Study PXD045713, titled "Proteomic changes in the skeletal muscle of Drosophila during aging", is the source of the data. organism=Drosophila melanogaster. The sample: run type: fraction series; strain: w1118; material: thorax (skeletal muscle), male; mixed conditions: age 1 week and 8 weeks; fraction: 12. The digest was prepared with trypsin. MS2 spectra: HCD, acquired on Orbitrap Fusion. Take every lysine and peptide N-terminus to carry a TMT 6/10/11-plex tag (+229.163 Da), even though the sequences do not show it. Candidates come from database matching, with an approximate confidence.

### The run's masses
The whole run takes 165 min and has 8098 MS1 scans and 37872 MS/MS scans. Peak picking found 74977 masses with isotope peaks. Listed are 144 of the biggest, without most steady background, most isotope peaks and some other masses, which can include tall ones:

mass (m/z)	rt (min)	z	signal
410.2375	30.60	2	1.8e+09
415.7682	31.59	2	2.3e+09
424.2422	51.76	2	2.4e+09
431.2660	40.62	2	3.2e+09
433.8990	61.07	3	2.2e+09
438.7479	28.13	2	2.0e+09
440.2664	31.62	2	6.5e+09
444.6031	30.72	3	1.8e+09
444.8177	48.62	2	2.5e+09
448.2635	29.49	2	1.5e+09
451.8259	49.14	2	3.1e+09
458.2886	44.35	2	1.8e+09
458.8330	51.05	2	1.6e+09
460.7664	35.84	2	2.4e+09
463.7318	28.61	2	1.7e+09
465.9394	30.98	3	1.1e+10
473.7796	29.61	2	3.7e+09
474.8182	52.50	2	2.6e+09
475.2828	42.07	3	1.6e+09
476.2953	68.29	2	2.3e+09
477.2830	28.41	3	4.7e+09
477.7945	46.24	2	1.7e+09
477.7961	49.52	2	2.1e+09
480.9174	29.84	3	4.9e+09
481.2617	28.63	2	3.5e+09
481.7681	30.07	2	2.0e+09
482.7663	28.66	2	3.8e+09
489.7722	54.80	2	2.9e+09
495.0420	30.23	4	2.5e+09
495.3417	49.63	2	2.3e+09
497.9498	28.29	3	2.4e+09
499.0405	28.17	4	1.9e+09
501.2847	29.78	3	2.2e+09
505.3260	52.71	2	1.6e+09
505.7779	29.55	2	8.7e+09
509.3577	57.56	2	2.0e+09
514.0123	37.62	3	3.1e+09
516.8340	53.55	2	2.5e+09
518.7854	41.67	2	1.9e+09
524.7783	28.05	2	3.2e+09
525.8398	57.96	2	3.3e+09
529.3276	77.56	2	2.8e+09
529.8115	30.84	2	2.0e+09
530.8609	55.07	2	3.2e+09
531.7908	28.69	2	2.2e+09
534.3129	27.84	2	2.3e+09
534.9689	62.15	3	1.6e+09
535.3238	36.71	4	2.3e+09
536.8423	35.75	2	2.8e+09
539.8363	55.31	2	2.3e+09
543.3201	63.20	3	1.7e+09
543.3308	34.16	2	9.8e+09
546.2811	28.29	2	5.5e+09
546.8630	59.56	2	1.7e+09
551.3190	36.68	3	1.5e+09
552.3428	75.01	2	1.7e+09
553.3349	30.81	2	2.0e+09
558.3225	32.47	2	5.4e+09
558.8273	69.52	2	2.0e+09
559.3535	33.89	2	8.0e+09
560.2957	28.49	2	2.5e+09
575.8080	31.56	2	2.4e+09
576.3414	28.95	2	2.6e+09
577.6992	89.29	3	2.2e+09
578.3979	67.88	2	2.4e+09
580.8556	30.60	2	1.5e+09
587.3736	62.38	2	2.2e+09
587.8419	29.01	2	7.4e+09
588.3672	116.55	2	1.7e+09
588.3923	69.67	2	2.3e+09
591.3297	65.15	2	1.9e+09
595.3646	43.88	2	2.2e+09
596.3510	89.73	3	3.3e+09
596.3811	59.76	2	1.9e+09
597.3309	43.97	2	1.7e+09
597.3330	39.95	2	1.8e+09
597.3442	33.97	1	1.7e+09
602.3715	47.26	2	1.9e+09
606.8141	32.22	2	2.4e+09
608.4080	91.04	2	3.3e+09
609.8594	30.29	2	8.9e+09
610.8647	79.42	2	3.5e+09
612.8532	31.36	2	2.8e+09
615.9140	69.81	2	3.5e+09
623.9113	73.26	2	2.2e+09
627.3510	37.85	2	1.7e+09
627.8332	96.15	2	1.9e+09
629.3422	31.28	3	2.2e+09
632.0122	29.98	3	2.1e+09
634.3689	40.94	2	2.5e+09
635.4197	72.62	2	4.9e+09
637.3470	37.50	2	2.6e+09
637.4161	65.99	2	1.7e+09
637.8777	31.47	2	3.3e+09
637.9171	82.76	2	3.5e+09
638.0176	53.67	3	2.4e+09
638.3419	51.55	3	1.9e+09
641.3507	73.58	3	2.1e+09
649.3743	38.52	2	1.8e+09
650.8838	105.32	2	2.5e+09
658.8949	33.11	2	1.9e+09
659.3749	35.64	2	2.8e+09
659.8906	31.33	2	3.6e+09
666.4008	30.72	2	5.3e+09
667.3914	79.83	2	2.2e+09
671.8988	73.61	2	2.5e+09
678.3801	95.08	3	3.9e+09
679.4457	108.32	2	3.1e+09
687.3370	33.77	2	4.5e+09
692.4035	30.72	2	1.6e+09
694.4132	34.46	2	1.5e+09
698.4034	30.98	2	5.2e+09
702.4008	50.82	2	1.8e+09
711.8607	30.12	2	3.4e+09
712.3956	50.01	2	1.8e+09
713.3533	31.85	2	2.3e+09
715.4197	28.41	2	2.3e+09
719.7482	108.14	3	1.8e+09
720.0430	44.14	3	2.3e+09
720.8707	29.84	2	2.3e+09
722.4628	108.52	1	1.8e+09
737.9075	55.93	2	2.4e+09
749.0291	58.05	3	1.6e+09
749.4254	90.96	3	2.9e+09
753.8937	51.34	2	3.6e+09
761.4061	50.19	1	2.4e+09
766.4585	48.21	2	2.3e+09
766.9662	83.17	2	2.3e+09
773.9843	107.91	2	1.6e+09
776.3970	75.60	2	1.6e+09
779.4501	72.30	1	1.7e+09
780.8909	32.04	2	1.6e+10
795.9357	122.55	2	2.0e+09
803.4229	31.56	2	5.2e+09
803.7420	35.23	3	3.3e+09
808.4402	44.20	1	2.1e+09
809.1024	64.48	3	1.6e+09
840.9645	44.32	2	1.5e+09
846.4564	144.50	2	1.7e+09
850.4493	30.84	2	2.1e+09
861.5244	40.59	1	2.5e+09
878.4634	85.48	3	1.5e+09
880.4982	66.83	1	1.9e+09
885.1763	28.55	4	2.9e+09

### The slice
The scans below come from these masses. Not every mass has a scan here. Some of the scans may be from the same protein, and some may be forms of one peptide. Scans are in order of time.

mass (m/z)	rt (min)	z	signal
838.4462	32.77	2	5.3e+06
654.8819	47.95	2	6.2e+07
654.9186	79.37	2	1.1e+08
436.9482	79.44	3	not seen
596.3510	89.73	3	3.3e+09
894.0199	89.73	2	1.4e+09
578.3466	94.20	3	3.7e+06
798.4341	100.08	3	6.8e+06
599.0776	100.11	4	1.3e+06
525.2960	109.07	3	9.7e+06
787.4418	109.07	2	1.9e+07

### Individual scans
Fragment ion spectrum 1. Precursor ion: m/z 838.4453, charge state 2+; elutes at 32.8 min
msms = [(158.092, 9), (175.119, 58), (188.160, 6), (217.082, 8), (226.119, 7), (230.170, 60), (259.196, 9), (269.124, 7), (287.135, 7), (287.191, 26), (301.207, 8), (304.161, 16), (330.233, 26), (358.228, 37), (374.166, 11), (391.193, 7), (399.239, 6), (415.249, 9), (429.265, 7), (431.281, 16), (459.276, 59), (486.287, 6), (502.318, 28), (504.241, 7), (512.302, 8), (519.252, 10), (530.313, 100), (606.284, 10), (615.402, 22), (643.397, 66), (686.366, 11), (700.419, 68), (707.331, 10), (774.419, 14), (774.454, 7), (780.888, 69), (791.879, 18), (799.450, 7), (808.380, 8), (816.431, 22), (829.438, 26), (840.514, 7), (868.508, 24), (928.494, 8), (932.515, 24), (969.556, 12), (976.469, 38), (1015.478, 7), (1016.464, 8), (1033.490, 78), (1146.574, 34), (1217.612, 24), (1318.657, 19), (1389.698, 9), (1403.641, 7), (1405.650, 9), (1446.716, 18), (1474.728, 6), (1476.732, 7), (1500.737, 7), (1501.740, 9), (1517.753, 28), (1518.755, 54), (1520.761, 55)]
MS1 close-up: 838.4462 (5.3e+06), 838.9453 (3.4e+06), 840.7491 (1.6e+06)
Top hit: GATALGPATTSGASER
ID confidence: very strong
Source protein: Phosphatidylinositol 4-phosphate 5-kinase 59B, isoform J (PIP5K59B, A0A6M3Q9L5)
What each peak is:
mz,ion
530.313,b4
1033.490,y11
700.419,b6
643.397,b5
230.170,intact tag
459.276,b3
175.119,y1
976.469,y10
358.228,b2
1146.574,y12
502.318,a4
330.233,a2
287.191,b1
829.438,precursor-18(2+)
868.508,b8
1217.612,y13
615.402,a5
1318.657,y14
304.161,y2
431.281,a3
969.556,b9
374.166,y3-17
519.252,y5
606.284,y6
707.331,y7
259.196,a1
1389.698,y15
158.092,y1-17
1016.464,y11-17
512.302,b4-18
808.380,y8
217.082,internal SE
840.514,a8
287.135,y2-17
226.119,internal GPA
1015.478,y11-18
391.193,y3

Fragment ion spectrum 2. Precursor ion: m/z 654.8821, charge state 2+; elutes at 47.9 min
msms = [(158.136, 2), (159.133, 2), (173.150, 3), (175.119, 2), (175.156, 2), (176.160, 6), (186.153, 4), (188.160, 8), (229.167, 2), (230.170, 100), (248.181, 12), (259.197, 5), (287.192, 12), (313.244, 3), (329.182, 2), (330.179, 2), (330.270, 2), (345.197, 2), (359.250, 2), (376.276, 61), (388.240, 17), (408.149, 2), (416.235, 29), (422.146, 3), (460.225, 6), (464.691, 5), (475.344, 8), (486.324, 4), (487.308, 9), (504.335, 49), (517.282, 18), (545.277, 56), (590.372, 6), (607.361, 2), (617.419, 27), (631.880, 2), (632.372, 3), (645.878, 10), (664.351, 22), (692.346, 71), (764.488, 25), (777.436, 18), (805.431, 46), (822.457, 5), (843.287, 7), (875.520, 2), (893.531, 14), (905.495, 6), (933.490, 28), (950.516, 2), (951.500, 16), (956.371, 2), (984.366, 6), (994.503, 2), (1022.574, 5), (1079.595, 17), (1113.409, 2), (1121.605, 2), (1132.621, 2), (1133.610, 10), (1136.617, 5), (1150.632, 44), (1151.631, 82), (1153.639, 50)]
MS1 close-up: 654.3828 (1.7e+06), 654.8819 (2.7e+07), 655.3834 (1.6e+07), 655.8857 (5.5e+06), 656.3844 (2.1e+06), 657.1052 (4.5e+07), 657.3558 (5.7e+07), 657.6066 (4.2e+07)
Top hit: GEEFLQK
ID confidence: moderate
What each peak is:
mz,ion
230.170,intact tag
692.346,b4
376.276,y1
545.277,b3
504.335,y2
805.431,b5
416.235,b2
933.490,b6
617.419,y3
764.488,y4
664.351,a4
517.282,a3
777.436,a5
388.240,a2
893.531,y5
287.192,b1
645.878,precursor-18(2+)
487.308,y2-17
905.495,a6
1022.574,y6
259.197,a1
486.324,y2-18
875.520,y5-18
359.250,y1-17

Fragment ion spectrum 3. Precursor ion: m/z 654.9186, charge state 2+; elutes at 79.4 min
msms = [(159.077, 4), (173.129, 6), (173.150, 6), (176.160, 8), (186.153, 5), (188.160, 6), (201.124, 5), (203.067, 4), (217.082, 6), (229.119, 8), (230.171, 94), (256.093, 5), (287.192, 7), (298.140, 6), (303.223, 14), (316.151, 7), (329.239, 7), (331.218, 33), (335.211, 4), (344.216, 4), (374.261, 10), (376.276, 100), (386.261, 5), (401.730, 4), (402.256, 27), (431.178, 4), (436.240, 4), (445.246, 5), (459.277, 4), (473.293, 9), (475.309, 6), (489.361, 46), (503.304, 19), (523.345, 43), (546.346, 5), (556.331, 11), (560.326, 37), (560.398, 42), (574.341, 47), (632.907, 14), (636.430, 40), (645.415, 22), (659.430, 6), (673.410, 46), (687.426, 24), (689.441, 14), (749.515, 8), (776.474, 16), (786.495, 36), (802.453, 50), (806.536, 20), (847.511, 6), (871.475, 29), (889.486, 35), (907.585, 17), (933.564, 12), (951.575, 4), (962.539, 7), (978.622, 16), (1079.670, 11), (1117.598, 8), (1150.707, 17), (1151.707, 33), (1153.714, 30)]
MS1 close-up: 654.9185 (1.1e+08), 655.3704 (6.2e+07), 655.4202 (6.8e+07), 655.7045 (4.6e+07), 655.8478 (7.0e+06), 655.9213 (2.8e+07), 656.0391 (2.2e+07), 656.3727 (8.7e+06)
Top hit: TATGILFK
ID confidence: very strong
Source protein: Uncharacterized protein, isoform C (Dmel\CG14445, X2JAM0)
What each peak is:
mz,ion
376.276,y1
230.171,intact tag
673.410,b5
523.345,y2
636.430,y3
560.326,b4
786.495,b6
331.218,b1
402.256,b2
645.415,a5
806.536,y5
503.304,b3
907.585,y6
978.622,y7
303.223,a1
933.564,b7
374.261,a2
749.515,y4
475.309,a3
159.077,internal TG
Another precursor seems to contribute: VGSTIDSIDASEALK, 3+, precursor 655.37. Ions: b2 386.261, b3 473.293, y2 489.361, y3 560.398, b4 574.341, b5 687.426, y4 689.441, y5 776.474, b6 802.453, y6 847.511, b7 889.486, y7 962.539, b9 1117.598

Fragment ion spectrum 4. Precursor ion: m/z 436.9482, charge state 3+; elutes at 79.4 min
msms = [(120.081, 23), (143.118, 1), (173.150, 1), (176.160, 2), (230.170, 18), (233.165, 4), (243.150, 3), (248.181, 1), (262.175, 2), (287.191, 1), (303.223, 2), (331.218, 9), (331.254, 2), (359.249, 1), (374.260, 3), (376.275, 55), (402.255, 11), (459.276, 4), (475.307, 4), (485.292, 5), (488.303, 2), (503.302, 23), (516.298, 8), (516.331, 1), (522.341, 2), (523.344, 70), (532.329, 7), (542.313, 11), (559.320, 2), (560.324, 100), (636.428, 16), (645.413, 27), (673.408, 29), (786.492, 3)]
Same neutral mass as scan 3, at another charge and at about the same time. Recurring here: scan 3's b2, b3, b4, b5, b6, y1, y2 and y3.
Top hit: TATGILFK
ID confidence: very strong
Source protein: Uncharacterized protein, isoform C (Dmel\CG14445, X2JAM0)
What each peak is:
mz,ion
560.324,b4
523.344,y2
376.275,y1
673.408,b5
645.413,a5
503.302,b3
120.081,imm. F
230.170,intact tag
636.428,y3
402.255,b2
542.313,b4-18
331.218,b1
532.329,a4
485.292,b3-18
475.307,a3
374.260,a2
786.492,b6
303.223,a1
262.175,y2(2+)
359.249,y1-17

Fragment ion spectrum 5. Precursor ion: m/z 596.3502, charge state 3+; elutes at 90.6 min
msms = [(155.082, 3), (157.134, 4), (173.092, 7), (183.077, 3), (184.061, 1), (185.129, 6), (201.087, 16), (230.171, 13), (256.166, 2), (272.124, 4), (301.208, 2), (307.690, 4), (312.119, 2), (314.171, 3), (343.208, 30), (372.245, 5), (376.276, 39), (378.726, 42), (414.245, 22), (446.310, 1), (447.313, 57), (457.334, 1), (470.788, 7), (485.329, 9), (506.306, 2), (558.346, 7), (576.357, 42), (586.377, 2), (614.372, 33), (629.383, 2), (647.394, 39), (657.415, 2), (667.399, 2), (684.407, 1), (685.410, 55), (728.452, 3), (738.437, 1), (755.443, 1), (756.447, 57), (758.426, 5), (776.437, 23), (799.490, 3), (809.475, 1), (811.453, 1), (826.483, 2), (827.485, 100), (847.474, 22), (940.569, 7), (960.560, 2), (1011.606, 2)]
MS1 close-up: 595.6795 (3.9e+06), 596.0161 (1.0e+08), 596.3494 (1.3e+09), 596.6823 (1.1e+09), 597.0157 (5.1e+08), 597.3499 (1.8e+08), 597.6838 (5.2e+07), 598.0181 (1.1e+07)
Top hit: AALEAAAIAEAEAK
ID confidence: very strong
Source protein: a variant or close relative of Tropomyosin-1, isoforms 33/34 (Tm1, P49455)
What each peak is:
mz,ion
827.485,b7
756.447,b6
447.313,y2
685.410,b5
576.357,y3
376.276,y1
647.394,y4
614.372,b4
776.437,y5
847.474,y6
201.087,internal EA
230.171,intact tag
485.329,b3
940.569,b8
173.092,internal EA-28
558.346,y3-18
185.129,internal AL
372.245,b2
758.426,y5-18
272.124,internal EAA
157.134,internal AL-28
799.490,a7
183.077,internal EA-18
728.452,a6
314.171,internal ALE
301.208,b1
1011.606,b9
960.560,y7
657.415,a5
629.383,y4-18
256.166,internal AAI
586.377,a4
667.399,b5-18
738.437,b6-18
809.475,b7-18
457.334,a3

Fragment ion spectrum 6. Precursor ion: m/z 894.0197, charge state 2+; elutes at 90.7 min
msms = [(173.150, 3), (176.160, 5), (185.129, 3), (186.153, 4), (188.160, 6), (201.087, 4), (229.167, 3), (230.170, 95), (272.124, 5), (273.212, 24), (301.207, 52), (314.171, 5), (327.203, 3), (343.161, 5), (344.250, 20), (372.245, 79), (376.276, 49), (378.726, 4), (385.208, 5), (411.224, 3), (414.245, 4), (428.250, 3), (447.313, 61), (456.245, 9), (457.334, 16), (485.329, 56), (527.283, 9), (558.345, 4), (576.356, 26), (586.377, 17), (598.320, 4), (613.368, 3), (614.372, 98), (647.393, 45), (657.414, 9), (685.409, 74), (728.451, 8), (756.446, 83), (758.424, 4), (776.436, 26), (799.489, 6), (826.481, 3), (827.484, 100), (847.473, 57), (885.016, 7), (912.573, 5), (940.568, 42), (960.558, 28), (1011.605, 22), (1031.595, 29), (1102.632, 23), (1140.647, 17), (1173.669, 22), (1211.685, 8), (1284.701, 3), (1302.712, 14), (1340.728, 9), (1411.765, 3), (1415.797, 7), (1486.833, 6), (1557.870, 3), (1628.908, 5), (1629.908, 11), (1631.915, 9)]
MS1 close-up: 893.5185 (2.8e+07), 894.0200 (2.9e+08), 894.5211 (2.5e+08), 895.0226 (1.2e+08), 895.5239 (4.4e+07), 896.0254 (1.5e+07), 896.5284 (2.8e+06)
The same neutral mass as scan 5, at another charge and at about the same time. The peaks in common include scan 5's b9, y1, y2, y3, y4, y5, y6 and y7.
Top hit: AALEAAAIAEAEAK
ID confidence: very strong
Source protein: a variant or close relative of Tropomyosin-1, isoforms 33/34 (Tm1, P49455)
What each peak is:
mz,ion
827.484,b7
614.372,b4
230.170,intact tag
756.446,b6
372.245,b2
685.409,b5
447.313,y2
847.473,y6
485.329,b3
301.207,b1
376.276,y1
647.393,y4
940.568,b8
1031.595,y8
960.558,y7
576.356,y3
776.436,y5
273.212,a1
1102.632,y9
1011.605,b9
1173.669,y10
344.250,a2
1140.647,b10
586.377,a4
457.334,a3
1302.712,y11
657.414,a5
1340.728,b12
728.451,a6
1211.685,b11
885.016,precursor-18(2+)
1415.797,y12
799.489,a7
1486.833,y13
912.573,a8
385.208,internal ALEA
343.161,internal EAAA
272.124,internal EAA
314.171,internal ALE
758.424,y5-18
558.345,y3-18
201.087,internal EA
327.203,internal AAAI
185.129,internal AL
1411.765,b13
1284.701,y11-18

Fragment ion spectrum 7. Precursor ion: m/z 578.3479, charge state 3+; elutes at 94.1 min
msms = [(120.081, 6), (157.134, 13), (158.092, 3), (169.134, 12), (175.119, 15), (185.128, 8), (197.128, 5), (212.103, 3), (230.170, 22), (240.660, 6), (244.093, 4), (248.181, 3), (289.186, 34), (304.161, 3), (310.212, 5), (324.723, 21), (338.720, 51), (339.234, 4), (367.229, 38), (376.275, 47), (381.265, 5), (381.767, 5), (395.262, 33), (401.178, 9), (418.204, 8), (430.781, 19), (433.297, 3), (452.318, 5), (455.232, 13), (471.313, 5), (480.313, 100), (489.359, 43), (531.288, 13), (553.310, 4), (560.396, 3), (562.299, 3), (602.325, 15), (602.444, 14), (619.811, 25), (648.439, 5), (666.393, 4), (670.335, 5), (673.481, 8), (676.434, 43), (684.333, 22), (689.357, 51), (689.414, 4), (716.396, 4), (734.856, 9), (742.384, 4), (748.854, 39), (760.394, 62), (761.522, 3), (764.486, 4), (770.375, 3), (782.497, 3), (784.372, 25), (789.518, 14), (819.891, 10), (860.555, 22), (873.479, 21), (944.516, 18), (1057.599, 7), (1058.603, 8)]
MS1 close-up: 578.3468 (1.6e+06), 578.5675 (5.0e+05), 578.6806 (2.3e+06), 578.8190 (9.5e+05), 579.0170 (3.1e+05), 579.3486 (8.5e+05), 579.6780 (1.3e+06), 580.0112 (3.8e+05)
Top hit: HIPVLAIASAINER
ID confidence: very strong
Source protein: Dual E2 ubiquitin-conjugating enzyme/E3 ubiquitin-protein ligase BIRC6 (Bruce, A0A0B4KG50)
What each peak is:
mz,ion
480.313,b2
760.394,y7
689.357,y6
338.720,b4(2+)
676.434,b4
367.229,b1
289.186,b3(2+)
395.262,b5(2+)
230.170,intact tag
860.555,b6
873.479,y8
430.781,b6(2+)
944.516,y9
175.119,y1
602.325,y5
789.518,b5
531.288,y4
157.134,internal LA-28
169.134,internal PV-28
401.178,y3-17
418.204,y3
185.128,internal LA
1058.603,y10+i
1057.599,y10
240.660,b2(2+)
648.439,a4
452.318,a2
197.128,internal PV
310.212,internal IPV
742.384,y7-18
244.093,internal NE
339.234,a1
761.522,a5
158.092,y1-17
304.161,y2

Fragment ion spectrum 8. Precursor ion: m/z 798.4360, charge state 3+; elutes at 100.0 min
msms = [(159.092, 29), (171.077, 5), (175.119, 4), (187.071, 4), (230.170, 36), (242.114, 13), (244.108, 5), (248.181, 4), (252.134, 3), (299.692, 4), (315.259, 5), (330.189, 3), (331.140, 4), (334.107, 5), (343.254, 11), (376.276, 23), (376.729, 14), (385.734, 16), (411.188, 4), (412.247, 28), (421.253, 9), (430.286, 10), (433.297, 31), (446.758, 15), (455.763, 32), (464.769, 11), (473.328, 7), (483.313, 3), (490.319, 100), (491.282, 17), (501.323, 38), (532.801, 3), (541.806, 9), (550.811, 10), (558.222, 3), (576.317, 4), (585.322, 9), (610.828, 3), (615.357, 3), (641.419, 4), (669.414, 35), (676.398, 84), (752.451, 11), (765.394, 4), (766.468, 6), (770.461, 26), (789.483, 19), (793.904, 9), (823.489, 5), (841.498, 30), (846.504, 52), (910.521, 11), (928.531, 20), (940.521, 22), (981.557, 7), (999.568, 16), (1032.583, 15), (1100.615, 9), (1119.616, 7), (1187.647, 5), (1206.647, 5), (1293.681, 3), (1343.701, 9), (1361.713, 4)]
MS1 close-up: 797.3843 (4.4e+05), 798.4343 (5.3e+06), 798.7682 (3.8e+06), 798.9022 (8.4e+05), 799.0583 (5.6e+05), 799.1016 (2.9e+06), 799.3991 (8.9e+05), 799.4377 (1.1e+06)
Top hit: ISAPATASATSSSWGLWGGK
ID confidence: very strong
Source protein: FI01459p (Fam114A, Q9VF39)
What each peak is:
mz,ion
490.319,y3
676.398,y4
846.504,y6
501.323,b3
230.170,intact tag
669.414,b5
433.297,y2
841.498,b7
159.092,imm. W
770.461,b6
376.276,y1
928.531,b8
789.483,y5
999.568,b9
1032.583,y7
343.254,b1
752.451,b6-18
910.521,b8-18
430.286,b2
1343.701,b13-18
1100.615,b10
473.328,a3
981.557,b9-18
1119.616,y8
244.108,internal WG
823.489,b7-18
315.259,a1
1206.647,y9
1187.647,b11
1361.713,b13
331.140,internal SWG
641.419,a5
1293.681,y10
330.189,y4-17(2+)
483.313,b3-18

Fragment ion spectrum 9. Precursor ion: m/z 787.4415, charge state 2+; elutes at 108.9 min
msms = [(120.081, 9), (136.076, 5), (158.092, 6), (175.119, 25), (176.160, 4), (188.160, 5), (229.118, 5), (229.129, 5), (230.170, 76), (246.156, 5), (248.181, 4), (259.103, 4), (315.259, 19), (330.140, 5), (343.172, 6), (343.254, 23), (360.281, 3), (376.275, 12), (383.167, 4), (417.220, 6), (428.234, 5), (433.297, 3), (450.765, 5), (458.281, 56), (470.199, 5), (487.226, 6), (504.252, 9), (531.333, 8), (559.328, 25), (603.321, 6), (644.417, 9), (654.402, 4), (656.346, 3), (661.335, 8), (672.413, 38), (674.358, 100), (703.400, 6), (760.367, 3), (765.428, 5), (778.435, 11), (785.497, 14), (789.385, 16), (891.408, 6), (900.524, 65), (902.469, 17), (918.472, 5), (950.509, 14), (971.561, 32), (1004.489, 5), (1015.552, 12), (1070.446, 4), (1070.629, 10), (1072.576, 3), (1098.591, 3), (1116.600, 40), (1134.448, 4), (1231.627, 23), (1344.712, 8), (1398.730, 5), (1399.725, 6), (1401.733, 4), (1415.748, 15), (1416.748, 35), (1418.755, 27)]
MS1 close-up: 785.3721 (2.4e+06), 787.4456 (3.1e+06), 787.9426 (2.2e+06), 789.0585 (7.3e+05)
Top hit: LDTLLDAVSGNAR
ID confidence: very strong
Source protein: FI01459p (Fam114A, Q9VF39)
What each peak is:
mz,ion
674.358,y7
230.170,intact tag
900.524,b6
458.281,b2
1116.600,y11
672.413,b4
971.561,b7
559.328,b3
175.119,y1
1231.627,y12
343.254,b1
315.259,a1
902.469,y9
789.385,y8
785.497,b5
1015.552,y10
778.435,precursor-18(2+)
1070.629,b8
644.417,a4
504.252,y5
531.333,a3
158.092,y1-17
343.172,y3-17
417.220,y4
603.321,y6
487.226,y5-17
246.156,y2
229.129,y2-17
229.118,internal LD
330.140,internal SGNA
259.103,internal SGN
654.402,b4-18
656.346,y7-18
1098.591,y11-18

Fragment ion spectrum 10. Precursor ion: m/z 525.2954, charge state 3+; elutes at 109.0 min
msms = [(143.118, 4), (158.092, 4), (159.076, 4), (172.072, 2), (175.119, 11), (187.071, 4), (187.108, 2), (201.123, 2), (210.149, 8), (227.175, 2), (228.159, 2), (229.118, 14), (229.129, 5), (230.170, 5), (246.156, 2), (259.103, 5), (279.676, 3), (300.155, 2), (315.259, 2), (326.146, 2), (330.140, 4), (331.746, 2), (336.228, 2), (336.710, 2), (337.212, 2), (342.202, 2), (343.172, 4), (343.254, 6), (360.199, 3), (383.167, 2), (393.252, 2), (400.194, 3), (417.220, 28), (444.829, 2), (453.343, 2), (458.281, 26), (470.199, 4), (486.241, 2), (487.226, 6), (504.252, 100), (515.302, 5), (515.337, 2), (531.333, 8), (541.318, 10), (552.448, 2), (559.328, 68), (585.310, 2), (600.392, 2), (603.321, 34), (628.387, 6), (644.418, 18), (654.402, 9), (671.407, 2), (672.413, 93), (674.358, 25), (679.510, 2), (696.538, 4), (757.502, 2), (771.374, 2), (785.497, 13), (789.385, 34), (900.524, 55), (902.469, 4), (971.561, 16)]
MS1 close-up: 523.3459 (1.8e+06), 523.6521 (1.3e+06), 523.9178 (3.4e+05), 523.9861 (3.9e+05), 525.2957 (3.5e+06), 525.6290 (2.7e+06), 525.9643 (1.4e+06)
The same neutral mass as scan 9, in a different charge state and at about the same time. The peaks in common include that scan's y1, y2, y4, y5, y6, y7, y8 and y9.
Top hit: LDTLLDAVSGNAR
ID confidence: very strong
Source protein: FI01459p (Fam114A, Q9VF39)
What each peak is:
mz,ion
504.252,y5
672.413,b4
559.328,b3
900.524,b6
603.321,y6
789.385,y8
417.220,y4
458.281,b2
674.358,y7
644.418,a4
971.561,b7
229.118,internal LD
785.497,b5
175.119,y1
541.318,b3-18
654.402,b4-18
531.333,a3
487.226,y5-17
343.254,b1
259.103,internal SGN
230.170,intact tag
229.129,y2-17
902.469,y9
158.092,y1-17
330.140,internal SGNA
343.172,y3-17
159.076,internal DA-28
187.071,internal DA
400.194,y4-17
360.199,y3
315.259,a1
246.156,y2
187.108,internal VS
771.374,y8-18
486.241,y5-18
227.175,internal LL
201.123,internal LD-28
757.502,a5
585.310,y6-18
300.155,internal LDA
172.072,internal GN
342.202,internal LLD

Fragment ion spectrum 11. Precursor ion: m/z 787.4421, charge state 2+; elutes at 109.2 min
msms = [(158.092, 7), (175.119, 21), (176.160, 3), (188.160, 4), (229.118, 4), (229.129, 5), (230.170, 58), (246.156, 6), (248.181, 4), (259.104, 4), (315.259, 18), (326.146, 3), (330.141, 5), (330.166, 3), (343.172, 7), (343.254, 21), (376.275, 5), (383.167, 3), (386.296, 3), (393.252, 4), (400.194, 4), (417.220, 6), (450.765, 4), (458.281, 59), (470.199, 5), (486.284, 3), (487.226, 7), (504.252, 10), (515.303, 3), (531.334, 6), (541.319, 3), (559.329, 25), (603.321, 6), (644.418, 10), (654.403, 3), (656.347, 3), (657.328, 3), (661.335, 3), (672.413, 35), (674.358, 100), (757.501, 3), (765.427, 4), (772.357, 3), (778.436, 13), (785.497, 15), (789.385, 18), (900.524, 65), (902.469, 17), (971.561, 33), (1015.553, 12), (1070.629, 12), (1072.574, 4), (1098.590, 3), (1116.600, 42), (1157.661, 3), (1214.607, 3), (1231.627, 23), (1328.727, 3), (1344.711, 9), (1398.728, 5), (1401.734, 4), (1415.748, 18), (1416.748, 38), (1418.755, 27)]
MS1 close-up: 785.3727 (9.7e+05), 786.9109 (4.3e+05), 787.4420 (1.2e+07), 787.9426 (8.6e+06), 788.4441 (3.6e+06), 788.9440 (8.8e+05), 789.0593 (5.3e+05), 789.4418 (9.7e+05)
The same precursor as scan 9 and at about the same time. The peaks in common include that scan's y5, y6, y7, y8, y9, y10, y11 and y12.
Top hit: LDTLLDAVSGNAR
ID confidence: very strong
Source protein: FI01459p (Fam114A, Q9VF39)
What each peak is:
mz,ion
674.358,y7
900.524,b6
458.281,b2
230.170,intact tag
1116.600,y11
672.413,b4
971.561,b7
559.329,b3
1231.627,y12
175.119,y1
343.254,b1
789.385,y8
315.259,a1
902.469,y9
785.497,b5
778.436,precursor-18(2+)
1015.553,y10
1070.629,b8
644.418,a4
504.252,y5
343.172,y3-17
487.226,y5-17
158.092,y1-17
417.220,y4
531.334,a3
246.156,y2
603.321,y6
229.129,y2-17
330.141,internal SGNA
229.118,internal LD
259.104,internal SGN
400.194,y4-17
656.347,y7-18
1157.661,b9
772.357,y8-17
1098.590,y11-18
654.403,b4-18
541.319,b3-18
757.501,a5
1328.727,b11
1214.607,y12-17
657.328,y7-17
330.166,internal DTL

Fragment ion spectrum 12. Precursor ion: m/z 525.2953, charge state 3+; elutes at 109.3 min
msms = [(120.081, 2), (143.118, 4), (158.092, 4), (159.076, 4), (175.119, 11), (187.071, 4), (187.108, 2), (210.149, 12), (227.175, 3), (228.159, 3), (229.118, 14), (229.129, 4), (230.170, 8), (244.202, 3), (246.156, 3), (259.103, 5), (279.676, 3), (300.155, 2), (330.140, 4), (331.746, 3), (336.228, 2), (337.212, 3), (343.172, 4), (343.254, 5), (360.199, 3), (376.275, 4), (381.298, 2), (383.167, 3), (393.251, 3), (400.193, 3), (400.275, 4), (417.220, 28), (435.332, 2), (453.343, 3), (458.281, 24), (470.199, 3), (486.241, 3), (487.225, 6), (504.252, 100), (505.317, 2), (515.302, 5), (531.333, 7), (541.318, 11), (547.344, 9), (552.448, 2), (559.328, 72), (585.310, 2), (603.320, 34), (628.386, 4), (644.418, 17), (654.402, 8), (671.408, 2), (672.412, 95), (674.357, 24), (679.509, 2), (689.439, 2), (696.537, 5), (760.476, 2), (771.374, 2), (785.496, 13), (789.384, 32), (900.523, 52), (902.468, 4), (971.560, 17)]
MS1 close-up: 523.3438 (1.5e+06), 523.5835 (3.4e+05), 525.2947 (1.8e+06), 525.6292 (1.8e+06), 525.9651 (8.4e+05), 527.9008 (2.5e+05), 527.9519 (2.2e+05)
The same precursor as scan 10 and at about the same time. The peaks in common include that scan's y2, y3, y4, y5, y6, y7, y8 and y9.
Top hit: LDTLLDAVSGNAR
ID confidence: very strong
Source protein: FI01459p (Fam114A, Q9VF39)
What each peak is:
mz,ion
504.252,y5
672.412,b4
559.328,b3
900.523,b6
603.320,y6
789.384,y8
417.220,y4
458.281,b2
674.357,y7
971.560,b7
644.418,a4
229.118,internal LD
785.496,b5
175.119,y1
541.318,b3-18
230.170,intact tag
654.402,b4-18
531.333,a3
487.225,y5-17
343.254,b1
259.103,internal SGN
902.468,y9
229.129,y2-17
330.140,internal SGNA
158.092,y1-17
187.071,internal DA
159.076,internal DA-28
343.172,y3-17
246.156,y2
360.199,y3
400.193,y4-17
227.175,internal LL
486.241,y5-18
187.108,internal VS
771.374,y8-18
585.310,y6-18
300.155,internal LDA

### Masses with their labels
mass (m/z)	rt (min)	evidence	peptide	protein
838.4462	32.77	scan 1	GATALGPATTSGASER	PIP5K59B
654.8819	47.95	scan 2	GEEFLQK (uncertain)	-
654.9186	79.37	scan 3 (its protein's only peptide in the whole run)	TATGILFK	Uncharacterized protein, isoform C (X2JAM0) (rests on one peptide)
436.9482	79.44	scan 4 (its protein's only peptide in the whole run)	TATGILFK	Uncharacterized protein, isoform C (X2JAM0) (rests on one peptide)
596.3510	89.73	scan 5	AALEAAAIAEAEAK	a variant or close relative of Tm1
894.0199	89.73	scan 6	AALEAAAIAEAEAK	a variant or close relative of Tm1
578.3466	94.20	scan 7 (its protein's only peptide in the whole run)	HIPVLAIASAINER	Bruce (rests on one peptide)
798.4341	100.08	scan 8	ISAPATASATSSSWGLWGGK	Fam114A
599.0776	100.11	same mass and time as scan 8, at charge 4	ISAPATASATSSSWGLWGGK	Fam114A
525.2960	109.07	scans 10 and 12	LDTLLDAVSGNAR	Fam114A
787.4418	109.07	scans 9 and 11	LDTLLDAVSGNAR	Fam114A

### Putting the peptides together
- Scans 8, 9, 10, 11 and 12: 2 peptides of FI01459p (Fam114A, Q9VF39). These scans cover residues 68-87 and 266-278 of its 460 residues.